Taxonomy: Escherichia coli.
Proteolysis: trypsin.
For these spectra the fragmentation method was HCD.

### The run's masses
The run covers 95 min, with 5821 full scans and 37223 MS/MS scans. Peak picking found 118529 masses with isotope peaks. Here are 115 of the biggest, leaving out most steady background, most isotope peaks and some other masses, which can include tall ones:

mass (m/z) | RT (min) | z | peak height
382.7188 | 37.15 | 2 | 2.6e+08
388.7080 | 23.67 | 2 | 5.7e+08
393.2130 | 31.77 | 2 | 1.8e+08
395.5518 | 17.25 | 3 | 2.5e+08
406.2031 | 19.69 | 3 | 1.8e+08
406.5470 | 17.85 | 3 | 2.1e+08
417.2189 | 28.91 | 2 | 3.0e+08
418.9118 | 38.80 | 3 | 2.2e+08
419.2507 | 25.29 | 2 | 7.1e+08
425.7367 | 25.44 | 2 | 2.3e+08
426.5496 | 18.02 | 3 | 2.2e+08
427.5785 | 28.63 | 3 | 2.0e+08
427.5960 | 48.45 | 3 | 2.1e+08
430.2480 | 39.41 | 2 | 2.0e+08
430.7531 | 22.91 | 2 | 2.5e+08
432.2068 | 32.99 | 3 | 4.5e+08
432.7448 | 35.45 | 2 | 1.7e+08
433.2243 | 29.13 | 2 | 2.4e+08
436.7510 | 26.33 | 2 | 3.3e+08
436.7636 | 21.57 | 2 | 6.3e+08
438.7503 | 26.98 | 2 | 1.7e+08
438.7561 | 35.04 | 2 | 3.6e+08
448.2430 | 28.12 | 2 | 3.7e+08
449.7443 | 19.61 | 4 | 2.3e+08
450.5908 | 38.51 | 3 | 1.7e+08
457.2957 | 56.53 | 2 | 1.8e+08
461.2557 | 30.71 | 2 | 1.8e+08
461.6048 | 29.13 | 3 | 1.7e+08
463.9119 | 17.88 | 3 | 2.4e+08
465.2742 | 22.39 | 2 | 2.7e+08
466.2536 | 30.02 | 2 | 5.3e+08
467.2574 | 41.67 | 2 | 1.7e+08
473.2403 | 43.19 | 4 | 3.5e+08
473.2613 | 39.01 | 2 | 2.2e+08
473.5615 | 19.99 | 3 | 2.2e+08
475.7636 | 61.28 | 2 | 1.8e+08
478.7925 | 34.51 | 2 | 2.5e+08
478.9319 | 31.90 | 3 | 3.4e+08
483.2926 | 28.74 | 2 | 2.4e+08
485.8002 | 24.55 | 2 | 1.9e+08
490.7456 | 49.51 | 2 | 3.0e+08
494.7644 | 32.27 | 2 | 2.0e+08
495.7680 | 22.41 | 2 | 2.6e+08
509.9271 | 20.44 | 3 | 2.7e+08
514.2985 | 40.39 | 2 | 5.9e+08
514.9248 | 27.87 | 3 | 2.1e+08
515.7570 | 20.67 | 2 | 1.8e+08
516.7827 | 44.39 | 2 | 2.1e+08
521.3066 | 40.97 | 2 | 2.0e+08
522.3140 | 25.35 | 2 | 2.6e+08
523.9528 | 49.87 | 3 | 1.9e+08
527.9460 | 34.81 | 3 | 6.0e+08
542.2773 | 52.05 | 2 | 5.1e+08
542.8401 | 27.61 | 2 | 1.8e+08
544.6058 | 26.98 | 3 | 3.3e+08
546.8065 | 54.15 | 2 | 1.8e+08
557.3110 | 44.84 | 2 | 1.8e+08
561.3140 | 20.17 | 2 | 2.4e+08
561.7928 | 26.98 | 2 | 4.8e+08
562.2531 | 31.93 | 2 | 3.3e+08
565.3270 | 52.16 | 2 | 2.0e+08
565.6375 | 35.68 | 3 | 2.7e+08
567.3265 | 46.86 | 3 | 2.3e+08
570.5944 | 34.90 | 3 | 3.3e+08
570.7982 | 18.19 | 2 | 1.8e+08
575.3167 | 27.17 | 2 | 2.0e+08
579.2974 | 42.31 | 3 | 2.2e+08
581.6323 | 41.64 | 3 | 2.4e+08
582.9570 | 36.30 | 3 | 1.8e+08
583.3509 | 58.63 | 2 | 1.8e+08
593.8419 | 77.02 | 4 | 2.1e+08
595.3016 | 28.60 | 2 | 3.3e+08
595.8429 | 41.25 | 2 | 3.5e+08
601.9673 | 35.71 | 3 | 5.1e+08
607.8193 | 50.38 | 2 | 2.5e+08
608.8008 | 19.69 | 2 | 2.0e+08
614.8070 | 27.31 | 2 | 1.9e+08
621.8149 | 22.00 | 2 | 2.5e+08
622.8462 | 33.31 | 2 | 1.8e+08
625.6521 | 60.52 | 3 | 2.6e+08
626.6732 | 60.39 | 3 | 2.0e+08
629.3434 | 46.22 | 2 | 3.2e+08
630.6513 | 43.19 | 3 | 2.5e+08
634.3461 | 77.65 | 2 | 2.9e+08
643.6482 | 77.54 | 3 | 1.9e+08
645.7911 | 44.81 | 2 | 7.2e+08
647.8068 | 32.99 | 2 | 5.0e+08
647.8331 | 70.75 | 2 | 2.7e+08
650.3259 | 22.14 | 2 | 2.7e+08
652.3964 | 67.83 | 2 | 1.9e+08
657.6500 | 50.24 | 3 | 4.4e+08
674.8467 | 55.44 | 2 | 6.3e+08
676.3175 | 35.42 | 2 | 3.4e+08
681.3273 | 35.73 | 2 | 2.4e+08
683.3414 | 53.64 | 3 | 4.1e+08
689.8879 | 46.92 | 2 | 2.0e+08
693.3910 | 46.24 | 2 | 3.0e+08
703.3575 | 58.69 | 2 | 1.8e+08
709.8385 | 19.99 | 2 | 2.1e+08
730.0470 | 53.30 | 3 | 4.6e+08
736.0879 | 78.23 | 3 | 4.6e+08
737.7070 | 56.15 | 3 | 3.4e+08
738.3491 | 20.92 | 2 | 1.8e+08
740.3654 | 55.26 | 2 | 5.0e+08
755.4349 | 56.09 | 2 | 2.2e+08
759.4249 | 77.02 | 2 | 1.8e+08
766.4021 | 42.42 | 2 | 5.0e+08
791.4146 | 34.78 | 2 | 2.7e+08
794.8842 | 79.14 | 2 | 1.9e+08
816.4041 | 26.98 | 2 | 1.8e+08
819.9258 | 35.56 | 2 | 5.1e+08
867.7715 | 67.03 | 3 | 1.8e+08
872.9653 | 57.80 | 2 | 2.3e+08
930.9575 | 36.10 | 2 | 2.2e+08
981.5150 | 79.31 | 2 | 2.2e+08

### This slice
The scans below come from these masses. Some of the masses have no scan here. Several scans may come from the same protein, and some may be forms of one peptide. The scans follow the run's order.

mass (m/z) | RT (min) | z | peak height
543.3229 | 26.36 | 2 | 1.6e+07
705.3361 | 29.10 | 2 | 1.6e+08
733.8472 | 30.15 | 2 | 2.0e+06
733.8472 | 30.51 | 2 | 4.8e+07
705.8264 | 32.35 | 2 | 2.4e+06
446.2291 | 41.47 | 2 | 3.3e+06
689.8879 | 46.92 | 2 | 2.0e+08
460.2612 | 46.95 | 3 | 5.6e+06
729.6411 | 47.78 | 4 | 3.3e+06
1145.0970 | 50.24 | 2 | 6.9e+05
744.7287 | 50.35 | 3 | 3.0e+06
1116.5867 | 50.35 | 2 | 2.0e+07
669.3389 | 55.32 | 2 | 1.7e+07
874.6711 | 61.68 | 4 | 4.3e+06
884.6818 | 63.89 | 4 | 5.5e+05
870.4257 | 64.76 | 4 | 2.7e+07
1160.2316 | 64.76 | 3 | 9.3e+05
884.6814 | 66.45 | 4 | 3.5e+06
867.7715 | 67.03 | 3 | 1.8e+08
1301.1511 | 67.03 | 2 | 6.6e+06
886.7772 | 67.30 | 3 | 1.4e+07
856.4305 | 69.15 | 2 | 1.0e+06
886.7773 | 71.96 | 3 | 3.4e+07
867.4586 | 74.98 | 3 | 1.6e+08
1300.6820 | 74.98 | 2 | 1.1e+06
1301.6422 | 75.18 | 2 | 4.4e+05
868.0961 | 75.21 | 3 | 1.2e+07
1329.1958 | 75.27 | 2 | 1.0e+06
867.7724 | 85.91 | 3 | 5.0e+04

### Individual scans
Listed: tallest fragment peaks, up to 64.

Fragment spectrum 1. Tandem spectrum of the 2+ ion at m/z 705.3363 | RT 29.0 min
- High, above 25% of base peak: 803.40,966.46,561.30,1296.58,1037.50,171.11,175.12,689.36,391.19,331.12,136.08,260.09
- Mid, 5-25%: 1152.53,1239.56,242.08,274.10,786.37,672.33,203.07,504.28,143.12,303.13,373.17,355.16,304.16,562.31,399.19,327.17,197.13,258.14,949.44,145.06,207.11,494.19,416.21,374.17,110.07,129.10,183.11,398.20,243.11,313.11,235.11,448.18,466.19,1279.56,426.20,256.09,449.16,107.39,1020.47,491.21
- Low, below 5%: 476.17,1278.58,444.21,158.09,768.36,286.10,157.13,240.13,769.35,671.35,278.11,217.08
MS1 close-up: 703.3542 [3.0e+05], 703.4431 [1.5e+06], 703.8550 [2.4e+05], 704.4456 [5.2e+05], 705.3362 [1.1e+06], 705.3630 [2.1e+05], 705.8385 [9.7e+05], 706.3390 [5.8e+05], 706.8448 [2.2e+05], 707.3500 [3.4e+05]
Plausible peptides:
1. IGSDAYNQGLSER (prob. 0.99)
From: Outer membrane protein A (ompA, P0A911)
Ions assigned: imm Y = 136.08, a2 = 143.12, GS internal = 145.06, y1-NH3 = 158.09, b2 = 171.11, y1 = 175.12, SD internal = 203.07, AY-CO internal = 207.11, SE internal = 217.08, AY internal = 235.11, b3-H2O = 240.13, GSD-H2O internal = 242.08, NQ internal = 243.11, SDA-H2O internal = 256.09, b3 = 258.14, GSD internal = 260.09, SDA internal = 274.10, YN internal = 278.11, y2 = 304.16, GSDA internal = 331.12, b4-H2O = 355.16, b4 = 373.17, y3-NH3 = 374.17, y3 = 391.19, a5 = 416.21, b5-H2O = 426.20, b5 = 444.21, y4 = 504.28, y5 = 561.30, y6-H2O = 671.35, y6-NH3 = 672.33, y6 = 689.36, y7-NH3 = 786.37, y7 = 803.40, y8-NH3 = 949.44, y8 = 966.46, y9-NH3 = 1020.47, y9 = 1037.50, y10 = 1152.53, y11 = 1239.56, y12-H2O = 1278.58, y12-NH3 = 1279.56, y12 = 1296.58

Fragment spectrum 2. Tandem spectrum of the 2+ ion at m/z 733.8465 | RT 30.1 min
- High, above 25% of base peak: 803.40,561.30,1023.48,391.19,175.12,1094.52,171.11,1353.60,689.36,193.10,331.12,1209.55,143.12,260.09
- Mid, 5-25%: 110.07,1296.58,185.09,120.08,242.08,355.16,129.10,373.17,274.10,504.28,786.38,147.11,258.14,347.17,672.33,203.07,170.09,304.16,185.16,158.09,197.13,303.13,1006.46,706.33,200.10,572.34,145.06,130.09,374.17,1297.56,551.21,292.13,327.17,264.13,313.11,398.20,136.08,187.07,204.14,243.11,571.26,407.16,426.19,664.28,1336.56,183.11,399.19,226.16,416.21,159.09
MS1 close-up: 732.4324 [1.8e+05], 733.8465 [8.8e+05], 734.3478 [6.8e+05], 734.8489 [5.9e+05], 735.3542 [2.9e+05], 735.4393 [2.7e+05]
Plausible peptides: no confident match

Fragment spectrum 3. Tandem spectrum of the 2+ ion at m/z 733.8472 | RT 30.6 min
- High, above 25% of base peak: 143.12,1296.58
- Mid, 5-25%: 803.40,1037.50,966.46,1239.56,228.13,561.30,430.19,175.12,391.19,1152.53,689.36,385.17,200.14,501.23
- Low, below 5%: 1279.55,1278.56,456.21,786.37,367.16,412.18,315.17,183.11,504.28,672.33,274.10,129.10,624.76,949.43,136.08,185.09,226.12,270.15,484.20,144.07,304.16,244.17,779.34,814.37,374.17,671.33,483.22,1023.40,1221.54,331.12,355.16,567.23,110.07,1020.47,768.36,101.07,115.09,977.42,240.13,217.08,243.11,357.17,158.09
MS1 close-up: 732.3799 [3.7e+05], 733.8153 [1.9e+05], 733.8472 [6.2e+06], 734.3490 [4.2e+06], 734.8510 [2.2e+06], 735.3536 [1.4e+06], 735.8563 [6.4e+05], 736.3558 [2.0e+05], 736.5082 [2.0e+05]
Against scan 1, this peptide measures about 57.02 Da heavier. The peaks in common include that scan's y5, y6, y7, y8, y9, y10, y11 and y12. Moved by the same mass: scan 1's b2 to 228.13, b3 to 315.17, b4 to 430.19, b5 to 501.23.
Plausible peptides:
1. (+57.02)-IGSDAYNQGLSER (prob. 0.55)
2. something unlisted (prob. 0.45)
From: Outer membrane protein A (ompA, P0A911), if the peptide is right
Ions assigned: imm Q = 101.07, imm Y = 136.08, a1 = 143.12, y1-NH3 = 158.09, y1 = 175.12, a2 = 200.14, SE internal = 217.08, b2 = 228.13, NQ internal = 243.11, SDA internal = 274.10, y2 = 304.16, b3 = 315.17, GSDA internal = 331.12, y3-NH3 = 374.17, y3 = 391.19, b4-H2O = 412.18, b4 = 430.19, b5-H2O = 483.22, b5 = 501.23, y4 = 504.28, y5 = 561.30, y6-NH3 = 672.33, y6 = 689.36, y7-NH3 = 786.37, y7 = 803.40, y8-NH3 = 949.43, y8 = 966.46, y9-NH3 = 1020.47, y9 = 1037.50, y10 = 1152.53, y11-H2O = 1221.54, y11 = 1239.56, y12-H2O = 1278.56, y12-NH3 = 1279.55, y12 = 1296.58

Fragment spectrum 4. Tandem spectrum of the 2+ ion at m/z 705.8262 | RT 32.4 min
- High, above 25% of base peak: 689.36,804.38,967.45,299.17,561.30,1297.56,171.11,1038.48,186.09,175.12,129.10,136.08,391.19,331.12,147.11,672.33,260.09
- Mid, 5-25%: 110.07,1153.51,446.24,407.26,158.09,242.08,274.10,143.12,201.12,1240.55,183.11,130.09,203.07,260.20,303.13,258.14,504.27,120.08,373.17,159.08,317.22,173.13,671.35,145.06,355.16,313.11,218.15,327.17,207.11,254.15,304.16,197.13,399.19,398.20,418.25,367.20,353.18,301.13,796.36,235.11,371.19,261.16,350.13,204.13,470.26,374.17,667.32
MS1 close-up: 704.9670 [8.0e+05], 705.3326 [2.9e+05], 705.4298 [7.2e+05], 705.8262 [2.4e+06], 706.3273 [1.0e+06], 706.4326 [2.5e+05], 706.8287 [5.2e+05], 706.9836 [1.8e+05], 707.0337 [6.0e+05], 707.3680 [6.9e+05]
Compared with scan 1, the neutral mass is about 0.98 Da heavier. Shared peaks include scan 1's b2, b3, b4, y1, y2, y3, y5 and y6. Moved by the same mass: that scan's y7 to 804.38, y8 to 967.45, y9 to 1038.48, y10 to 1153.51, y11 to 1240.55.
Plausible peptides:
1. IGSDAYN(+0.98)QGLSER (prob. 0.99)
From: Outer membrane protein A (ompA, P0A911)
Ions assigned: imm Y = 136.08, a2 = 143.12, GS internal = 145.06, y1-NH3 = 158.09, b2 = 171.11, LS-CO internal = 173.13, y1 = 175.12, LS-H2O internal = 183.11, QG internal = 186.09, LS internal = 201.12, SD internal = 203.07, AY-CO internal = 207.11, AY internal = 235.11, GSD-H2O internal = 242.08, b3 = 258.14, GSD internal = 260.09, SDA internal = 274.10, QGL internal = 299.17, y2 = 304.16, GSDA internal = 331.12, DAY internal = 350.13, b4-H2O = 355.16, b4 = 373.17, y3-NH3 = 374.17, y3 = 391.19, y5 = 561.30, y6-H2O = 671.35, y6-NH3 = 672.33, y6 = 689.36, y7 = 804.38, y8 = 967.45, y9 = 1038.48, y10 = 1153.51, y11 = 1240.55, y12 = 1297.56

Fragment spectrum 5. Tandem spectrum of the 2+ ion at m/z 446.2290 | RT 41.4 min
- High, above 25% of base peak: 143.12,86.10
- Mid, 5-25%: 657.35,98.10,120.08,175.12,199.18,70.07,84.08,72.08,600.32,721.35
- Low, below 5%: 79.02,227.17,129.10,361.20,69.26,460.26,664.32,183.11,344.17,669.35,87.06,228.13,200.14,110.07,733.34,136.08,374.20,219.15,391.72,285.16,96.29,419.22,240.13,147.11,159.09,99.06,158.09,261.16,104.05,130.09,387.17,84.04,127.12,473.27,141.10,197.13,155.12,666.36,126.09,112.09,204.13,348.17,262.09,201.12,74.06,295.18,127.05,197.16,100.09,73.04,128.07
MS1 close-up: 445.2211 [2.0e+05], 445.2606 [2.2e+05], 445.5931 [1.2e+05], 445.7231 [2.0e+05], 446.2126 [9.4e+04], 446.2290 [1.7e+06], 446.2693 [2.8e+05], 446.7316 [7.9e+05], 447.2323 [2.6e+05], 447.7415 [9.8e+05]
Plausible peptides:
1. (+57.02)-LGGM(+15.99)VWR (prob. 0.75)
2. something unlisted (prob. 0.25)
From: Outer membrane protein A (ompA, P0A911), if the peptide is right
Ions assigned: imm V = 72.08, imm L/I = 86.10, imm M = 104.05, imm R-NH3 = 112.09, a1 = 143.12, y1-NH3 = 158.09, imm W = 159.09, y1 = 175.12, a2 = 200.14, b2 = 228.13, GGM(+15.99) internal = 262.09, b3 = 285.16, y2-NH3 = 344.17, y2 = 361.20, y3 = 460.26, y5-CH4SO = 600.32, y6-CH4SO = 657.35, y5 = 664.32, y6 = 721.35

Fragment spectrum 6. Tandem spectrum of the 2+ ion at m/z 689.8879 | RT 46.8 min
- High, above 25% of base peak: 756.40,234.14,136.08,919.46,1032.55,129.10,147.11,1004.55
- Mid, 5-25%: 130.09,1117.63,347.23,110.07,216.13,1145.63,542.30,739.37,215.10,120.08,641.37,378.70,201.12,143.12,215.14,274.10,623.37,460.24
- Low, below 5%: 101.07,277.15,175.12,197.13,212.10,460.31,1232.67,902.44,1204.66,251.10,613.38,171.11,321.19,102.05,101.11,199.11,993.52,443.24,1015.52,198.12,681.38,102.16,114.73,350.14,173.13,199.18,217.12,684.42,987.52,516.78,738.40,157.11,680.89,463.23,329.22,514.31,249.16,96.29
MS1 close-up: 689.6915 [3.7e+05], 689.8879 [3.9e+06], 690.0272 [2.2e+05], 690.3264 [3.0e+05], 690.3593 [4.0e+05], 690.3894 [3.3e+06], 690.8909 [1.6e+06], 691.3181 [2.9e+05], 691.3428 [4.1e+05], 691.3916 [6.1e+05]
Plausible peptides:
1. RAQSVVDYLISK (prob. 0.99)
From: Outer membrane protein A (ompA, P0A911)
Ions assigned: imm Q = 101.07, imm K = 101.11, y1-H2O = 129.10, y1-NH3 = 130.09, imm Y = 136.08, y1 = 147.11, IS-CO internal = 173.13, IS internal = 201.12, VD internal = 215.10, y2-H2O = 216.13, y2-NH3 = 217.12, y2 = 234.14, YL-CO internal = 249.16, YL internal = 277.15, b6++ = 321.19, y3-H2O = 329.22, y3 = 347.23, b7++ = 378.70, b4 = 443.24, b8++ = 460.24, y4 = 460.31, b9++ = 516.78, b5 = 542.30, a6 = 613.38, y5 = 623.37, b6 = 641.37, prec-H2O++ = 680.89, y6 = 738.40, b7-NH3 = 739.37, b7 = 756.40, b8-NH3 = 902.44, b8 = 919.46, a9 = 1004.55, b9-NH3 = 1015.52, b9 = 1032.55, a10 = 1117.63, b10 = 1145.63, y11-H2O = 1204.66, b11 = 1232.67

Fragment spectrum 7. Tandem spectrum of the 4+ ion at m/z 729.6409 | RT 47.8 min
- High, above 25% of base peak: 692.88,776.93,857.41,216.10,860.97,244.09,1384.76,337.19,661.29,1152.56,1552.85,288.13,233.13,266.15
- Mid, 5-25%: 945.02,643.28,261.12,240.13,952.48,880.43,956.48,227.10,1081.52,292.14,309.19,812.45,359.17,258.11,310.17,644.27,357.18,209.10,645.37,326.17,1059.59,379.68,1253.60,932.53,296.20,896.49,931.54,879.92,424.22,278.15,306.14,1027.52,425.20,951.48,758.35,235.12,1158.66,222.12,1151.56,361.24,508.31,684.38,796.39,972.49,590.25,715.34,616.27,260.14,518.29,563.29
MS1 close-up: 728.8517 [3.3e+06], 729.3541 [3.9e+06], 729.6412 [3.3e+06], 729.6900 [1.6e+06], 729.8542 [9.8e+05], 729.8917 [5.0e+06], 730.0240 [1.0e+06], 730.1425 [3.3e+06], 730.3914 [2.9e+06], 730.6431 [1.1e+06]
Plausible peptides:
1. FGQGEAAPVVAPAPAPAPEVQTK(+57.02)HFTLK (prob. 0.55)
2. FGQGEAAPVVAPAPAPAPEVQTKH(+57.02)FTLK (prob. 0.20)
3. something unlisted (prob. 0.25)
Positional isomers that this scan does not fully resolve.
From: Outer membrane protein A (ompA, P0A911), if the peptide is right
Ions assigned, taking the likeliest candidate: PE internal = 227.10, AAP internal = 240.13, GEA internal = 258.11, PAP internal = 266.15, PVV internal = 296.20, PEV internal = 326.17, APAP internal = 337.19, EVQ internal = 357.18, y3 = 361.24, y4 = 508.31, y13+++ = 518.29, b6 = 590.25, b7-H2O = 643.28, b7-NH3 = 644.27, y5 = 645.37, b7 = 661.29, y11++ = 692.88, b8 = 758.35, y13++ = 776.93, y14++ = 812.45, b9 = 857.41, y15++ = 860.97, y16++ = 896.49, y7 = 931.54, y17++ = 945.02, b10 = 956.48, b11 = 1027.52, y8 = 1059.59, y9 = 1158.66, y11 = 1384.76, y13 = 1552.85

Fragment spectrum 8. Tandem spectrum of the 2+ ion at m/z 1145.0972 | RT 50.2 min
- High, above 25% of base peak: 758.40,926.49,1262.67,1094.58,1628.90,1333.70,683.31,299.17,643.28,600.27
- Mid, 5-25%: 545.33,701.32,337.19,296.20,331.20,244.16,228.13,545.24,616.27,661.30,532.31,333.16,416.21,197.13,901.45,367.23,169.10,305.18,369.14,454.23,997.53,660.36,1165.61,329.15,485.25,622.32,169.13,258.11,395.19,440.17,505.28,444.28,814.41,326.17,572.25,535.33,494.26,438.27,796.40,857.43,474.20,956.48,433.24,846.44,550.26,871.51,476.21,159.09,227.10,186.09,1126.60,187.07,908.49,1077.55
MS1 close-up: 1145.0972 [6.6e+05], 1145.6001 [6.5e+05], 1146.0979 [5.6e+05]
Plausible peptides: no confident match

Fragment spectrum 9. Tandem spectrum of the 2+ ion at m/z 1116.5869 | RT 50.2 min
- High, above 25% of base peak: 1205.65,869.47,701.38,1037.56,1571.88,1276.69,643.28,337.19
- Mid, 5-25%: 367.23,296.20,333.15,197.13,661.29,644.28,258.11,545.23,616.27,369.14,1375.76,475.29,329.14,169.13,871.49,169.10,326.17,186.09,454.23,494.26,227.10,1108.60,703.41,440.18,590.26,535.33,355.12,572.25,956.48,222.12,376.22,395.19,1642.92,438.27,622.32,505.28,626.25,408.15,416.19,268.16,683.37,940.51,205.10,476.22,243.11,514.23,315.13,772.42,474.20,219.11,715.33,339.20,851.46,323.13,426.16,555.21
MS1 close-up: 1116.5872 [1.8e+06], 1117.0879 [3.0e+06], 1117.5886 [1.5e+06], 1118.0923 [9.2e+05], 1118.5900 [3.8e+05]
Plausible peptides:
1. FGQGEAAPVVAPAPAPAPEVQTK (prob. 0.99)
From: Outer membrane protein A (ompA, P0A911)
Ions assigned: AP internal = 169.10, PV-CO internal = 169.13, GQ internal = 186.09, PV internal = 197.13, b2 = 205.10, PE internal = 227.10, GQG internal = 243.11, GEA internal = 258.11, APV internal = 268.16, PVV internal = 296.20, QGE internal = 315.13, PEV internal = 326.17, GEAA internal = 329.14, b3 = 333.15, APAP internal = 337.19, AAPV internal = 339.20, APVV internal = 367.23, y3 = 376.22, PAPE internal = 395.19, PEVQ internal = 454.23, y4 = 475.29, PAPEV internal = 494.26, PAPAPA internal = 505.28, PVVAPA internal = 535.33, b6-H2O = 572.25, b6 = 590.26, PAPEVQ internal = 622.32, b7-H2O = 643.28, b7 = 661.29, y6-H2O = 683.37, y6 = 701.38, y7 = 772.42, y8-H2O = 851.46, y8 = 869.47, y9 = 940.51, b10 = 956.48, y10 = 1037.56, y11 = 1108.60, y12 = 1205.65, y13 = 1276.69, y14 = 1375.76, y16 = 1571.88, y17 = 1642.92

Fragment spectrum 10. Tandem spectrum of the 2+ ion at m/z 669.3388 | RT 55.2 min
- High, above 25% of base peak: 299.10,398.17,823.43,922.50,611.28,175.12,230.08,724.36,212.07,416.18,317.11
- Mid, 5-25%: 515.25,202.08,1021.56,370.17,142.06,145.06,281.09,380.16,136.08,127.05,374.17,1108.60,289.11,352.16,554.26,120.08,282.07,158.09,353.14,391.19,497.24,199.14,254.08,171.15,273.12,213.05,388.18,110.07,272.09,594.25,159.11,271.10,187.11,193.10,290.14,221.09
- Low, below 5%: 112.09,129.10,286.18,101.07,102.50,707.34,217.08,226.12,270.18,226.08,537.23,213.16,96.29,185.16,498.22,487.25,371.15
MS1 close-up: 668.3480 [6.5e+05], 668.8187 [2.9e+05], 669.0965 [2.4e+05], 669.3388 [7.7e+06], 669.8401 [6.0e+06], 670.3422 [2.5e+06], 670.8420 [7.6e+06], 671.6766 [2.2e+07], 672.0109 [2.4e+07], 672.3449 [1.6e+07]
Plausible peptides:
1. (+57.02)-DGSVVVLGYTDR (prob. 0.60)
2. D(+57.02)GSVVVLGYTDR (prob. 0.10)
3. something unlisted (prob. 0.30)
Positional isomers that this scan does not fully resolve.
From: Outer membrane protein A (ompA, P0A911), if the peptide is right
Ions assigned, taking the likeliest candidate: imm R-NH3 = 112.09, imm Y = 136.08, a1 = 145.06, y1-NH3 = 158.09, SV-CO internal = 159.11, VV-CO internal = 171.15, y1 = 175.12, VL-CO internal = 185.16, SV internal = 187.11, GY-CO internal = 193.10, VV internal = 199.14, a2 = 202.08, b2-H2O = 212.07, VL internal = 213.16, TD internal = 217.08, GY internal = 221.09, b2 = 230.08, VLG internal = 270.18, y2-NH3 = 273.12, SVV internal = 286.18, a3 = 289.11, y2 = 290.14, b3-H2O = 299.10, b3 = 317.11, y3-NH3 = 374.17, a4 = 388.18, y3 = 391.19, b4-H2O = 398.17, b4 = 416.18, a5 = 487.25, b5-H2O = 497.24, b5 = 515.25, y4-NH3 = 537.23, y4 = 554.26, y5-NH3 = 594.25, y5 = 611.28, y6-NH3 = 707.34, y6 = 724.36, y7 = 823.43, y8 = 922.50, y9 = 1021.56, y10 = 1108.60

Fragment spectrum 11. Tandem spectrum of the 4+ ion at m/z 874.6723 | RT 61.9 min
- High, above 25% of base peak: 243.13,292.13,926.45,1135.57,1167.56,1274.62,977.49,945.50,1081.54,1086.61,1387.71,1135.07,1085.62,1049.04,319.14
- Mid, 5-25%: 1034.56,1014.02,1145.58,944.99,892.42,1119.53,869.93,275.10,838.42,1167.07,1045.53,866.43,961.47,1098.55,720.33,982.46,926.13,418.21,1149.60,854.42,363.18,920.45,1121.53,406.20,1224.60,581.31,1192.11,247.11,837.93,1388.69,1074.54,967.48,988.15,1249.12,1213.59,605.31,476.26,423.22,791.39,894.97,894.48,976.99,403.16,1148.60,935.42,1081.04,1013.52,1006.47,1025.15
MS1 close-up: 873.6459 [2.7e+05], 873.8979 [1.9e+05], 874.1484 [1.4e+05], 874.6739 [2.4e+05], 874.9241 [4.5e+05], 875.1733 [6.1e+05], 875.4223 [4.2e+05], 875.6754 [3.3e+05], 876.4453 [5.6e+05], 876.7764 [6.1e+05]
Plausible peptides:
1. LEYQWTNNIGDAHTIGTRPDN(+0.98)GM(+15.99)LSLGVSYR (prob. 0.40)
2. LEYQWTNN(+0.98)IGDAHTIGTRPDNGM(+15.99)LSLGVSYR (prob. 0.25)
3. LEYQWTNNIGDAHTIGTRPDNGM(+15.99)LSLGVSYR at M+1 (prob. 0.10)
4. something unlisted (prob. 0.25)
From: Outer membrane protein A (ompA, P0A911), if the peptide is right
Ions assigned, taking the likeliest candidate: b2 = 243.13, b3 = 406.20, y5 = 581.31, b5 = 720.33, y14++ = 791.39, y24+++ = 854.42, b15-H2O++ = 869.93, y25+++ = 892.42, y26+++ = 926.13, b7 = 935.42, y18++ = 977.49, y27+++ = 988.15, y10-CH4SO = 1034.56, y20++ = 1081.54, y10 = 1098.55, y22-CH4SO++ = 1135.57, y22++ = 1167.56, y11 = 1213.59, y26++ = 1388.69

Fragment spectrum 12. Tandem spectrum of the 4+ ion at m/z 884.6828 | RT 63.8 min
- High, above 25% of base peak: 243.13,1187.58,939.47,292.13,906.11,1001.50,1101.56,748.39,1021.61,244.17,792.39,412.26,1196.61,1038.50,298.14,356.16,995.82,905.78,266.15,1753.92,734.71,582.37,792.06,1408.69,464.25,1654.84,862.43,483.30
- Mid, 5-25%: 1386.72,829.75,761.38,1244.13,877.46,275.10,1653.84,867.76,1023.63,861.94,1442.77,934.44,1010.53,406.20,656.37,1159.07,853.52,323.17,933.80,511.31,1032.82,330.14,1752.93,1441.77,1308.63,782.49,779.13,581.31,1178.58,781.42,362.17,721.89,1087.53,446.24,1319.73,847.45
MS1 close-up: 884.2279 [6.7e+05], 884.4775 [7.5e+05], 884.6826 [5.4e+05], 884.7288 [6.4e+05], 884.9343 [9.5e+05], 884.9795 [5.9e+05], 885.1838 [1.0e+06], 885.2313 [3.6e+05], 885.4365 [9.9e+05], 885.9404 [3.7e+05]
Plausible peptides:
1. LEYQWTNNIGDAH(+57.02)TIGTRPDNGMLSLGVSYR (prob. 0.65)
2. something unlisted (prob. 0.35)
From: Outer membrane protein A (ompA, P0A911), if the peptide is right
Ions assigned: b2 = 243.13, TNN internal = 330.14, b3 = 406.20, y5 = 581.31, y20+++ = 734.71, y7 = 781.42, y22+++ = 792.06, y22+++ 13C = 792.39, y23+++ = 829.75, y16++ = 861.94, y16++ 13C = 862.43, y24+++ = 867.76, y25+++ = 905.78, y25+++ 13C = 906.11, y26+++ = 939.47, y27+++ = 1001.50, y20++ = 1101.56, y21++ = 1159.07, y22++ = 1187.58, y11 = 1196.61, y23++ = 1244.13, y13 = 1408.69

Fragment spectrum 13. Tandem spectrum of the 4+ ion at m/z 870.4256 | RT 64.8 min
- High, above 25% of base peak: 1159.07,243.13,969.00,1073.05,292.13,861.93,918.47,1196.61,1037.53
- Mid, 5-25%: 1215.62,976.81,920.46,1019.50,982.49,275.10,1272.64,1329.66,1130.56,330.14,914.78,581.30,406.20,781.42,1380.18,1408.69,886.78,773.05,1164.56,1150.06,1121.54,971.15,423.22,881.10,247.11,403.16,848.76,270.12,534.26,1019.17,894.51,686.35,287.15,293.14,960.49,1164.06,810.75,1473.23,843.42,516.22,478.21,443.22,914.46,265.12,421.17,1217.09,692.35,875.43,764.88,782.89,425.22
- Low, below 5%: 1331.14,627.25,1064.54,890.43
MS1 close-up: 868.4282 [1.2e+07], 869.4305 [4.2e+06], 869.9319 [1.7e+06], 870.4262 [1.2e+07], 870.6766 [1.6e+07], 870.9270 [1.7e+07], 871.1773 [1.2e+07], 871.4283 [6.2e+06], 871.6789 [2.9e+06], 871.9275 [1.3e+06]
Plausible peptides:
1. LEYQWTNNIGDAHTIGTRPDNGMLSLGVSYR (prob. 0.99)
From: Outer membrane protein A (ompA, P0A911)
Ions assigned: b2 = 243.13, YQ internal = 292.13, TNN internal = 330.14, EYQ-H2O internal = 403.16, b3 = 406.20, EYQ internal = 421.17, y3 = 425.22, TNNI internal = 443.22, YQW internal = 478.21, WTNN internal = 516.22, b4 = 534.26, y5 = 581.30, y22+++ = 773.05, y7 = 781.42, y14++ = 782.89, y23+++ = 810.75, y24+++ = 848.76, y16++ = 861.93, y25+++ = 886.78, y8 = 894.51, y17++ = 918.47, y26+++ = 920.46, y18-NH3++ = 960.49, y18++ = 969.00, y27+++ = 982.49, y19++ = 1037.53, y10-H2O = 1064.54, y20++ = 1073.05, y21-H2O++ = 1121.54, y21++ = 1130.56, y22-H2O++ = 1150.06, y22++ = 1159.07, y11 = 1196.61, y23++ = 1215.62, y24++ = 1272.64, y25++ = 1329.66, y26++ = 1380.18, y13 = 1408.69, y27++ = 1473.23

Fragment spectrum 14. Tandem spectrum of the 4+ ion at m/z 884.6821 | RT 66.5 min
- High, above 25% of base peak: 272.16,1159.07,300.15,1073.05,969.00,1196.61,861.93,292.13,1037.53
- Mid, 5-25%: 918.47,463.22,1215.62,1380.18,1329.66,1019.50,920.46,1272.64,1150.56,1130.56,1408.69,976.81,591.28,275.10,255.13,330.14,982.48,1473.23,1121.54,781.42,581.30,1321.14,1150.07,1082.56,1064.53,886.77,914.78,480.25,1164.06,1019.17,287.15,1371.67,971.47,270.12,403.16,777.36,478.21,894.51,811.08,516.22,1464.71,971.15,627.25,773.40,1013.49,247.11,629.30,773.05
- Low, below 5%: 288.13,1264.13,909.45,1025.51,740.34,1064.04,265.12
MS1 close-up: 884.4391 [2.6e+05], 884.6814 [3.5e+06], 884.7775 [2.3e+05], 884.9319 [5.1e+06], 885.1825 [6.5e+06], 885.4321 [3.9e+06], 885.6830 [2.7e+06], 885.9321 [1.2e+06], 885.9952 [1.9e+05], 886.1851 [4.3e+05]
Compared with scan 13, the neutral mass is about 57.03 Da heavier. The peaks in common include scan 13's y23++, y24++, y25++, y25+++, y26++, y26+++, y27++ and y27+++. Shifted by that mass: that scan's b2 to 300.15, b3 to 463.22, b4 to 591.28.
Plausible peptides:
1. (+57.02)-LEYQWTNNIGDAHTIGTRPDNGMLSLGVSYR (prob. 0.70)
2. something unlisted (prob. 0.30)
From: Outer membrane protein A (ompA, P0A911), if the peptide is right
Ions assigned: WT-H2O internal = 270.12, a2 = 272.16, WT internal = 288.13, YQ internal = 292.13, b2 = 300.15, TNN internal = 330.14, b3 = 463.22, YQW internal = 478.21, WTNN internal = 516.22, y5 = 581.30, b4 = 591.28, y22+++ = 773.05, b5 = 777.36, y7 = 781.42, y16++ = 861.93, y25+++ = 886.77, y17++ = 918.47, y26+++ = 920.46, y18++ = 969.00, y27+++ = 982.48, y19++ = 1037.53, y20-H2O++ = 1064.04, y20++ = 1073.05, y10 = 1082.56, y21++ = 1130.56, y22-H2O++ = 1150.07, y22-NH3++ = 1150.56, y22++ = 1159.07, y11 = 1196.61, y23++ = 1215.62, y24-NH3++ = 1264.13, y24++ = 1272.64, y25-NH3++ = 1321.14, y25++ = 1329.66, y26-NH3++ = 1371.67, y26++ = 1380.18, y13 = 1408.69, y27-NH3++ = 1464.71, y27++ = 1473.23

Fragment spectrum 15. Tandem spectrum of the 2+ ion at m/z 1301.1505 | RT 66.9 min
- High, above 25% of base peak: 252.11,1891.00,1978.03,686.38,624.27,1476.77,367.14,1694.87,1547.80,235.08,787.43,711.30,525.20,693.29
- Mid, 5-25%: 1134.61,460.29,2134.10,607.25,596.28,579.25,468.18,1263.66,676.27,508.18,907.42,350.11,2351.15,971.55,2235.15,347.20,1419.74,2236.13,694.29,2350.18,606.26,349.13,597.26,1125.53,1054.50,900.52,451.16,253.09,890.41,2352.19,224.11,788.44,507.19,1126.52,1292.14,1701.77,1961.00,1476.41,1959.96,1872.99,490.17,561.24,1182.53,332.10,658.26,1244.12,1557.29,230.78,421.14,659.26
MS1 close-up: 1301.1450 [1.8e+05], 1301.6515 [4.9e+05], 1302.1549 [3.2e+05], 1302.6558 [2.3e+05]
Plausible peptides:
1. NHDTGVSPVFAGGVEYAITPEIATR (prob. 0.99)
From: Outer membrane protein A (ompA, P0A911)
Ions assigned: a2 = 224.11, b2-NH3 = 235.08, b2 = 252.11, HD internal = 253.09, y3 = 347.20, b3-H2O = 349.13, b3-NH3 = 350.11, b3 = 367.14, b4-NH3 = 451.16, y4 = 460.29, b4 = 468.18, b5-H2O = 507.19, b5-NH3 = 508.18, b5 = 525.20, a6 = 596.28, b6-H2O = 606.26, b6-NH3 = 607.25, b6 = 624.27, y6 = 686.38, b7-H2O = 693.29, b7-NH3 = 694.29, b7 = 711.30, y7 = 787.43, b9-NH3 = 890.41, y8 = 900.52, b9 = 907.42, y9 = 971.55, b10 = 1054.50, b11 = 1125.53, y10 = 1134.61, y24++ = 1244.12, y11 = 1263.66, prec-H2O++ = 1292.14, y13 = 1419.74, y14 = 1476.77, y15 = 1547.80, y16 = 1694.87, b17 = 1701.77, y18-H2O = 1872.99, y18 = 1891.00, y19-NH3 = 1961.00, y19 = 1978.03, y21 = 2134.10, y22 = 2235.15, y23 = 2350.18

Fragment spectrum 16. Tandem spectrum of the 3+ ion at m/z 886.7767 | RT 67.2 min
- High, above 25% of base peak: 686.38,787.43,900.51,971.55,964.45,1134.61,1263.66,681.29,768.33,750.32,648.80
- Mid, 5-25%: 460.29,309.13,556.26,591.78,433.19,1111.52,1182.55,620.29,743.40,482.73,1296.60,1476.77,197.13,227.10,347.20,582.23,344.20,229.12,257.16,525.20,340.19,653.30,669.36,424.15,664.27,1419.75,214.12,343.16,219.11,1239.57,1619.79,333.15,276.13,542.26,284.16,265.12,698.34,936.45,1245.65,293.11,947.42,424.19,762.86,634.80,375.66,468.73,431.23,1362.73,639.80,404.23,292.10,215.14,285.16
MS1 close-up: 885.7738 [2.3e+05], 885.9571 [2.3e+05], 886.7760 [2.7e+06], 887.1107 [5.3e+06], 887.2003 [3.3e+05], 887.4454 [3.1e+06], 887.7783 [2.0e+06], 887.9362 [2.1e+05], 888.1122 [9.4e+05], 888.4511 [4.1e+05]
Plausible peptides:
1. NH(+57.02)DTGVSPVFAGGVEYAITPEIATR (prob. 0.50)
2. (+57.02)-NHDTGVSPVFAGGVEYAITPEIATR (prob. 0.25)
3. something unlisted (prob. 0.25)
Positional isomers that this scan does not fully resolve.
From: Outer membrane protein A (ompA, P0A911), if the peptide is right
Ions assigned, taking the likeliest candidate: PV internal = 197.13, GGV internal = 214.12, IT internal = 215.14, FA internal = 219.11, PE internal = 227.10, VE internal = 229.12, EY-CO internal = 265.12, FAG internal = 276.13, VSP internal = 284.16, AGGV internal = 285.16, b2-NH3 = 292.10, EY internal = 293.11, b2 = 309.13, FAGG internal = 333.15, PEI internal = 340.19, GGVE internal = 343.16, PVF internal = 344.20, y3 = 347.20, b7-H2O++ = 375.66, b3 = 424.15, b8-H2O++ = 424.19, SPVF internal = 431.23, b8++ = 433.19, y4 = 460.29, b9++ = 482.73, b4 = 525.20, b10++ = 556.26, b5 = 582.23, b11++ = 591.78, b12++ = 620.29, b13-H2O++ = 639.80, b13++ = 648.80, a6 = 653.30, b6-NH3 = 664.27, y6-NH3 = 669.36, b6 = 681.29, y6 = 686.38, b14++ = 698.34, b7-H2O = 750.32, b15++ = 762.86, b7 = 768.33, y7 = 787.43, y8 = 900.51, b18++ = 936.45, b9-NH3 = 947.42, b9 = 964.45, y9 = 971.55, b10 = 1111.52, y10 = 1134.61, b11 = 1182.55, b12 = 1239.57, y11-H2O = 1245.65, y11 = 1263.66, b13 = 1296.60, y12 = 1362.73, y13 = 1419.75, y14 = 1476.77

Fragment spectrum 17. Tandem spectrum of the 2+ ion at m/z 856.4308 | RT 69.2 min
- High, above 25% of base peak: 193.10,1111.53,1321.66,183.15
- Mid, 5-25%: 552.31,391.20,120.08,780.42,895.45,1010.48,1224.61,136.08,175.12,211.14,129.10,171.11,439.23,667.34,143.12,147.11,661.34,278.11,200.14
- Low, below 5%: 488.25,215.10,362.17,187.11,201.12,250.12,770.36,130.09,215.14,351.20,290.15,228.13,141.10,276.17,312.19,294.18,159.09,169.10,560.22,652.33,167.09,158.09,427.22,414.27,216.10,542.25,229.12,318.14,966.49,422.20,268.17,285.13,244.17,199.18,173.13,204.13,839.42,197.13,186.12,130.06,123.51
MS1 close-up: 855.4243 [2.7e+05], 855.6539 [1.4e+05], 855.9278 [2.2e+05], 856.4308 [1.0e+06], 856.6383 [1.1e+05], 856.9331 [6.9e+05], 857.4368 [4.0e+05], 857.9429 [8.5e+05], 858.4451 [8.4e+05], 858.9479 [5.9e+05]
Plausible peptides:
1. (+57.02)-LGYPITDDLDIYTR (prob. 0.90)
From: Outer membrane protein A (ompA, P0A911)
Ions assigned: imm Y = 136.08, a1 = 143.12, y1-NH3 = 158.09, b1 = 171.11, y1 = 175.12, PI-CO internal = 183.15, IT-H2O internal = 197.13, a2 = 200.14, DL-CO internal = 201.12, PI internal = 211.14, IT internal = 215.14, b2 = 228.13, DL internal = 229.12, y2 = 276.17, PIT-H2O internal = 294.18, PIT internal = 312.19, GYP internal = 318.14, b3 = 391.20, y3-NH3 = 422.20, PITD internal = 427.22, y3 = 439.23, b4 = 488.25, y4 = 552.31, y11-H2O++ = 652.33, y11++ = 661.34, y5 = 667.34, y6 = 780.42, y7 = 895.45, y8 = 1010.48, y9 = 1111.53, y10 = 1224.61, y11 = 1321.66

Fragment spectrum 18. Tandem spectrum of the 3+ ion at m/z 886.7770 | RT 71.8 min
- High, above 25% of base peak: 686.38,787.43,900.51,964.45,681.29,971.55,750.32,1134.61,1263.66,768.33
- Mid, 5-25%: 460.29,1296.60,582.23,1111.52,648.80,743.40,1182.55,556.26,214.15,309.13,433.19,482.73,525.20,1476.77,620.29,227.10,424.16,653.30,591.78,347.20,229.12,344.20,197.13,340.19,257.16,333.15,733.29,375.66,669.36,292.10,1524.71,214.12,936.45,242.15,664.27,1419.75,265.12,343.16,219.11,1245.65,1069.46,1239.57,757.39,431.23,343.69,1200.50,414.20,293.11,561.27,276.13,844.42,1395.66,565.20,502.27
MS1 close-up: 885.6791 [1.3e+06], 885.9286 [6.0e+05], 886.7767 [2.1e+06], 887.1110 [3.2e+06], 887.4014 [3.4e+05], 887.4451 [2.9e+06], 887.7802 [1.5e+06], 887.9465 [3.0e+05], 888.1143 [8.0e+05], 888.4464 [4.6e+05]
Plausible peptides:
1. NH(+57.02)DTGVSPVFAGGVEYAITPEIATR (prob. 0.40)
2. (+57.02)-NHDTGVSPVFAGGVEYAITPEIATR (prob. 0.30)
3. something unlisted (prob. 0.30)
Positional isomers that this scan does not fully resolve.
From: Outer membrane protein A (ompA, P0A911), if the peptide is right
Ions assigned, taking the likeliest candidate: PV internal = 197.13, GGV internal = 214.12, FA internal = 219.11, PE internal = 227.10, VE internal = 229.12, EY-CO internal = 265.12, FAG internal = 276.13, b2-NH3 = 292.10, EY internal = 293.11, b2 = 309.13, FAGG internal = 333.15, PEI internal = 340.19, GGVE internal = 343.16, y6++ = 343.69, PVF internal = 344.20, y3 = 347.20, b7-H2O++ = 375.66, b3 = 424.16, SPVF internal = 431.23, b8++ = 433.19, y4 = 460.29, b9++ = 482.73, b4 = 525.20, b10++ = 556.26, b5-NH3 = 565.20, b5 = 582.23, b11++ = 591.78, b12++ = 620.29, b13++ = 648.80, a6 = 653.30, b6-NH3 = 664.27, y6-NH3 = 669.36, b6 = 681.29, y6 = 686.38, b7-H2O = 750.32, b7 = 768.33, y7 = 787.43, y8 = 900.51, b18++ = 936.45, b9 = 964.45, y9 = 971.55, b10 = 1111.52, y10 = 1134.61, b11 = 1182.55, b12 = 1239.57, y11-H2O = 1245.65, y11 = 1263.66, b13 = 1296.60, b14 = 1395.66, y13 = 1419.75, y14 = 1476.77, b15 = 1524.71

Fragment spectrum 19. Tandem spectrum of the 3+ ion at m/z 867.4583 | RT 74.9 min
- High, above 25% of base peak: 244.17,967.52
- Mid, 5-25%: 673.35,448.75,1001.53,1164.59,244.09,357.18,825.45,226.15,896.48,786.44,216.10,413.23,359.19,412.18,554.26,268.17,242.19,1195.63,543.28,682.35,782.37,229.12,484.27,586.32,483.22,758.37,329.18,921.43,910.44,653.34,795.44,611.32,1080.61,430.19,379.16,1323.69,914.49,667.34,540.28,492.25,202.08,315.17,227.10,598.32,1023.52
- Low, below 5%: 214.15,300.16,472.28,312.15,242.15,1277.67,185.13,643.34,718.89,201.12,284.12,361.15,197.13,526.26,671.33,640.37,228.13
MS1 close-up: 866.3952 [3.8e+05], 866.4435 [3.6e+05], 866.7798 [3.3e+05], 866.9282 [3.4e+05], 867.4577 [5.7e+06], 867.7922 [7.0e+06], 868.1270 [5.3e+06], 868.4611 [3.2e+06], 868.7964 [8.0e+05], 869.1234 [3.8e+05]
Plausible peptides:
1. ATLKPEGQAALDQLYSQLSNLDPK (prob. 0.99)
From: Outer membrane protein A (ompA, P0A911)
Ions assigned: AL internal = 185.13, LS internal = 201.12, SN internal = 202.08, QL-CO internal = 214.15, SQ internal = 216.10, y2-H2O = 226.15, PE internal = 227.10, NL internal = 228.13, LD internal = 229.12, QL internal = 242.15, LK internal = 242.19, DQ internal = 244.09, y2 = 244.17, b3-H2O = 268.17, PEG internal = 284.12, ALD internal = 300.16, LSN internal = 315.17, SQL internal = 329.18, LDQ internal = 357.18, y3 = 359.19, YSQ-H2O internal = 361.15, YSQ internal = 379.16, PEGQ internal = 412.18, b8++ = 413.23, SNLD internal = 430.19, b9++ = 448.75, y4 = 472.28, PEGQA internal = 483.22, b10++ = 484.27, QLYS internal = 492.25, PEGQAA internal = 554.26, y5 = 586.32, b12++ = 598.32, b6 = 640.37, b13-H2O++ = 653.34, y6 = 673.35, b14++ = 718.89, y7 = 786.44, b8 = 825.45, b9 = 896.48, y8 = 914.49, b10 = 967.52, y9 = 1001.53, b11 = 1080.61, y10 = 1164.59, b12 = 1195.63, y11 = 1277.67, b13 = 1323.69

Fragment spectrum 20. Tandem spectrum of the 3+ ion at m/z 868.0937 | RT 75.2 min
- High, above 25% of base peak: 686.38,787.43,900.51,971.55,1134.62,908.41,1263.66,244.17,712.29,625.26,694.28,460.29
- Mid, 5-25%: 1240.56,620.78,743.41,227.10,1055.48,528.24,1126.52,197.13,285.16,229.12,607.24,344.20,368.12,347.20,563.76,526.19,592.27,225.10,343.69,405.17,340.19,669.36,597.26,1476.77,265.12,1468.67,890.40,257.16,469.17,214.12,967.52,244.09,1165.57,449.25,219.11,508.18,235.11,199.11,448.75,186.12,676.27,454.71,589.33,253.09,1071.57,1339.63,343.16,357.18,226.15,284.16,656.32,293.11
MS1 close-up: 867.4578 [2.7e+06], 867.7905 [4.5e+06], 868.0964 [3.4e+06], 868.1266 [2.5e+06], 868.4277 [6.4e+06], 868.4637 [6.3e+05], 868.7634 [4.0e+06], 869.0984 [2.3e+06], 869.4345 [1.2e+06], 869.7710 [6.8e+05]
Relative to scan 15, this peptide measures about 0.97 Da heavier. Shared peaks include that scan's y4, y6, y7, y8, y9, y10, y11 and y14. Shifted by that mass: that scan's b4 to 469.17, b5 to 526.19, b6 to 625.26, b7 to 712.29, b9 to 908.41.
Plausible peptides:
1. N(+0.98)HDTGVSPVFAGGVEYAITPEIATR (prob. 0.98)
From: Outer membrane protein A (ompA, P0A911)
Ions assigned: PV internal = 197.13, TP internal = 199.11, GGV internal = 214.12, FA internal = 219.11, a2 = 225.10, PE internal = 227.10, VE internal = 229.12, YA internal = 235.11, b2 = 253.09, EY-CO internal = 265.12, VSP internal = 284.16, AGGV internal = 285.16, EY internal = 293.11, PEI internal = 340.19, GGVE internal = 343.16, y6++ = 343.69, PVF internal = 344.20, y3 = 347.20, b3 = 368.12, b8++ = 405.17, b9++ = 454.71, y4 = 460.29, b4 = 469.17, b5-H2O = 508.18, b5 = 526.19, b10++ = 528.24, b11++ = 563.76, y5 = 589.33, b12++ = 592.27, a6 = 597.26, b6-H2O = 607.24, b13++ = 620.78, b6 = 625.26, y6-NH3 = 669.36, y6 = 686.38, b7-H2O = 694.28, b7 = 712.29, y7 = 787.43, b9-H2O = 890.40, y8 = 900.51, b9 = 908.41, y9 = 971.55, b10 = 1055.48, b11 = 1126.52, y10 = 1134.62, b13 = 1240.56, y11 = 1263.66, b14 = 1339.63, b15 = 1468.67, y14 = 1476.77

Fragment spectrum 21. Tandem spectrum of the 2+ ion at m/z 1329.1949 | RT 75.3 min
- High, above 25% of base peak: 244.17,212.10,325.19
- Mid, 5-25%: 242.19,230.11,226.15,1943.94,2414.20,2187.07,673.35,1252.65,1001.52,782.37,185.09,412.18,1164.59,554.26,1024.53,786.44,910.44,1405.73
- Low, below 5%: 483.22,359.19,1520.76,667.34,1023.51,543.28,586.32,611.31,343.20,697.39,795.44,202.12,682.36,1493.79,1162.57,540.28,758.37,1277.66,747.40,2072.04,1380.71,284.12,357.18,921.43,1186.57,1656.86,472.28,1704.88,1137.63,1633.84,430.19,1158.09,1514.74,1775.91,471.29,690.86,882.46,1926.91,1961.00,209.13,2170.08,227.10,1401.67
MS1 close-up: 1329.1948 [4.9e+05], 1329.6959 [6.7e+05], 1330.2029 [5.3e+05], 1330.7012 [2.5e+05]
Compared with scan 19, this peptide measures about 57.02 Da heavier. Recurring here: scan 19's y3, y4, y5, y6, y7, y9, y10 and y11. Moved by the same mass: that scan's b6 to 697.39, b8 to 882.46, b10 to 1024.53, b11 to 1137.63, b12 to 1252.65.
Plausible peptides:
1. (+57.02)-ATLKPEGQAALDQLYSQLSNLDPK (prob. 0.65)
2. something unlisted (prob. 0.35)
From: Outer membrane protein A (ompA, P0A911), if the peptide is right
Ions assigned: a2 = 202.12, b2-H2O = 212.10, y2-H2O = 226.15, PE internal = 227.10, b2 = 230.11, LK internal = 242.19, y2 = 244.17, PEG internal = 284.12, b3-H2O = 325.19, b3 = 343.20, LDQ internal = 357.18, y3 = 359.19, PEGQ internal = 412.18, SNLD internal = 430.19, b4 = 471.29, y4 = 472.28, PEGQA internal = 483.22, PEGQAA internal = 554.26, y5 = 586.32, y6 = 673.35, b13++ = 690.86, b6 = 697.39, b14++ = 747.40, y7 = 786.44, b8 = 882.46, y9 = 1001.52, b10 = 1024.53, b11 = 1137.63, y21++ = 1158.09, y10 = 1164.59, b12 = 1252.65, y11 = 1277.66, b13 = 1380.71, y12 = 1405.73, b14 = 1493.79, y13 = 1520.76, y14 = 1633.84, b15 = 1656.86, y15 = 1704.88, y16 = 1775.91, y18 = 1961.00, b19 = 2072.04, y20-NH3 = 2170.08, y20 = 2187.07, b22 = 2414.20

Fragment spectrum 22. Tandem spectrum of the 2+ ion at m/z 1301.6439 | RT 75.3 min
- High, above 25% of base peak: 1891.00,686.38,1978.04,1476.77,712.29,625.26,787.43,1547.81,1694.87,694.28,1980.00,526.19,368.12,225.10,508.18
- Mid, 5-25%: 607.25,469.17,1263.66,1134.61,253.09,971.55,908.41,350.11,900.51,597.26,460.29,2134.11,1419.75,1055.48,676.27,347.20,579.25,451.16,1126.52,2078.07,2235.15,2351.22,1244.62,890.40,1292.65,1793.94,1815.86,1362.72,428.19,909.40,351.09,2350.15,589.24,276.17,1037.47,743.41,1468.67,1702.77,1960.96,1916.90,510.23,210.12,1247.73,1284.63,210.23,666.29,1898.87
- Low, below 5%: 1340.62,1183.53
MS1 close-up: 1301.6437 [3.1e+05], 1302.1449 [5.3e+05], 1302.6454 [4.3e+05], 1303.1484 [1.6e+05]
The same neutral mass as scan 20, at another charge and at about the same time. Shared peaks include that scan's y4, y6, y7, y8, y9, y10, y11 and y14.
Plausible peptides:
1. N(+0.98)HDTGVSPVFAGGVEYAITPEIATR (prob. 0.98)
From: Outer membrane protein A (ompA, P0A911)
Ions assigned: a2 = 225.10, b2 = 253.09, y2 = 276.17, y3 = 347.20, b3-H2O = 350.11, b3-NH3 = 351.09, b3 = 368.12, b4-H2O = 451.16, y4 = 460.29, b4 = 469.17, b5-H2O = 508.18, b5 = 526.19, a6 = 597.26, b6-H2O = 607.25, b6 = 625.26, y6 = 686.38, b7-H2O = 694.28, b7 = 712.29, y7 = 787.43, b9-H2O = 890.40, y8 = 900.51, b9 = 908.41, y9 = 971.55, b10-H2O = 1037.47, b10 = 1055.48, b11 = 1126.52, y10 = 1134.61, b12 = 1183.53, y11 = 1263.66, prec-H2O++ = 1292.65, y12 = 1362.72, y13 = 1419.75, b15 = 1468.67, y14 = 1476.77, y15 = 1547.81, y16 = 1694.87, b17 = 1702.77, y17 = 1793.94, b18 = 1815.86, y18 = 1891.00, b19 = 1916.90, y19 = 1978.04, y21 = 2134.11, y22 = 2235.15

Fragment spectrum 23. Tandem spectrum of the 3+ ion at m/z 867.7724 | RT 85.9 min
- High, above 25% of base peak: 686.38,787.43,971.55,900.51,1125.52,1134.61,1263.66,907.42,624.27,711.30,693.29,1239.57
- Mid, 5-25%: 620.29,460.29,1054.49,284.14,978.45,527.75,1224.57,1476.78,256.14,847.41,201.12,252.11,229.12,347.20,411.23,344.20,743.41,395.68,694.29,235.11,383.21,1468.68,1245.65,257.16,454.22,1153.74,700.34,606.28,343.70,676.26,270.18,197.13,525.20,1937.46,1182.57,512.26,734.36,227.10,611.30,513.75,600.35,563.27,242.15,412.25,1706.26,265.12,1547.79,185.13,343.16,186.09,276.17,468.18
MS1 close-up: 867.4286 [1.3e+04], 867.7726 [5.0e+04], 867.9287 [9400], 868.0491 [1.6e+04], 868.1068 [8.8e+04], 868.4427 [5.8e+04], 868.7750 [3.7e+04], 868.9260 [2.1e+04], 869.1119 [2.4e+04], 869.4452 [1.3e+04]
Same neutral mass as scan 15, at another charge, but 19 min later. Recurring here: scan 15's y6, y7, y8, y9, y10, y11, y14 and y15.
Plausible peptides:
1. NHDTGVSPVFAGGVEYAITPEIATR (prob. 0.99)
From: Outer membrane protein A (ompA, P0A911)
Ions assigned: AI internal = 185.13, AGG internal = 186.09, PV internal = 197.13, VE-CO internal = 201.12, PE internal = 227.10, VE internal = 229.12, YA internal = 235.11, b2 = 252.11, y2 = 276.17, GGVE internal = 343.16, y6++ = 343.70, PVF internal = 344.20, y3 = 347.20, b8-H2O++ = 395.68, PEIA internal = 411.23, b9++ = 454.22, y4 = 460.29, b4 = 468.18, b5 = 525.20, b10++ = 527.75, b11++ = 563.27, b13++ = 620.29, b6 = 624.27, y6 = 686.38, b7-H2O = 693.29, b7-NH3 = 694.29, b7 = 711.30, b15++ = 734.36, y7 = 787.43, y8 = 900.51, b9 = 907.42, y9 = 971.55, b10 = 1054.49, b11 = 1125.52, y10 = 1134.61, b12 = 1182.57, b13 = 1239.57, y11-H2O = 1245.65, y11 = 1263.66, y14 = 1476.78, y15 = 1547.79

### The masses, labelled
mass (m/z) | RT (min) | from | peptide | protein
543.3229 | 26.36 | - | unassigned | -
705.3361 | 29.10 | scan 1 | IGSDAYNQGLSER | ompA
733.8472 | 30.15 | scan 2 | unassigned | -
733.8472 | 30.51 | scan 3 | (+57.02)-IGSDAYNQGLSER (uncertain) | ompA, if the peptide is right
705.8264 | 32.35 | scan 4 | IGSDAYN(+0.98)QGLSER | ompA
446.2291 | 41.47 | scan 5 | (+57.02)-LGGM(+15.99)VWR (uncertain) | ompA, if the peptide is right
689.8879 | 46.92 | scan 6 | RAQSVVDYLISK | ompA
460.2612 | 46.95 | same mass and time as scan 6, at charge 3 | RAQSVVDYLISK | ompA
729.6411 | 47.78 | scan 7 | FGQGEAAPVVAPAPAPAPEVQTK(+57.02)HFTLK (uncertain) | ompA, if the peptide is right
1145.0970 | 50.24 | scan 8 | unassigned | -
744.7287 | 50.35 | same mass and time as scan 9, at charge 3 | FGQGEAAPVVAPAPAPAPEVQTK | ompA
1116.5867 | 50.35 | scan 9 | FGQGEAAPVVAPAPAPAPEVQTK | ompA
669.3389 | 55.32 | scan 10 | (+57.02)-DGSVVVLGYTDR (uncertain) | ompA, if the peptide is right
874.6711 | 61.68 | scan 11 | LEYQWTNNIGDAHTIGTRPDN(+0.98)GM(+15.99)LSLGVSYR (only a guess) | ompA, if the peptide is right
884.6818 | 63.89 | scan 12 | LEYQWTNNIGDAH(+57.02)TIGTRPDNGMLSLGVSYR (uncertain) | ompA, if the peptide is right
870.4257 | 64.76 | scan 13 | LEYQWTNNIGDAHTIGTRPDNGMLSLGVSYR | ompA
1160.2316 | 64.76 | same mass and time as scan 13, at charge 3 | LEYQWTNNIGDAHTIGTRPDNGMLSLGVSYR | ompA
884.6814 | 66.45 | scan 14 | (+57.02)-LEYQWTNNIGDAHTIGTRPDNGMLSLGVSYR (uncertain) | ompA, if the peptide is right
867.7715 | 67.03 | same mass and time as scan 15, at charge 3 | NHDTGVSPVFAGGVEYAITPEIATR | ompA
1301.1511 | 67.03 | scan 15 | NHDTGVSPVFAGGVEYAITPEIATR | ompA
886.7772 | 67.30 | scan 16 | NH(+57.02)DTGVSPVFAGGVEYAITPEIATR (only a guess) | ompA, if the peptide is right
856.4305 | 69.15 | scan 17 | (+57.02)-LGYPITDDLDIYTR | ompA
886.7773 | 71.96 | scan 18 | NH(+57.02)DTGVSPVFAGGVEYAITPEIATR (only a guess) | ompA, if the peptide is right
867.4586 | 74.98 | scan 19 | ATLKPEGQAALDQLYSQLSNLDPK | ompA
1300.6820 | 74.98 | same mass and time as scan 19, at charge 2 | ATLKPEGQAALDQLYSQLSNLDPK | ompA
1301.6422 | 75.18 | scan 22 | N(+0.98)HDTGVSPVFAGGVEYAITPEIATR | ompA
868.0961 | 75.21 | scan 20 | N(+0.98)HDTGVSPVFAGGVEYAITPEIATR | ompA
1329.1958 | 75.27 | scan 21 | (+57.02)-ATLKPEGQAALDQLYSQLSNLDPK (uncertain) | ompA, if the peptide is right
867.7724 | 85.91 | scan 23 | NHDTGVSPVFAGGVEYAITPEIATR | ompA

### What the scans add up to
- Scans 1, 4, 6, 9, 13, 15, 17, 19, 20, 22 and 23: 7 peptides of Outer membrane protein A (ompA, P0A911). These scans cover residues 104-117, 135-213, 228-251 and 264-288 of its 346 residues. Scans 3, 5, 7, 10, 11, 12, 14, 16, 18 and 21 may belong here too.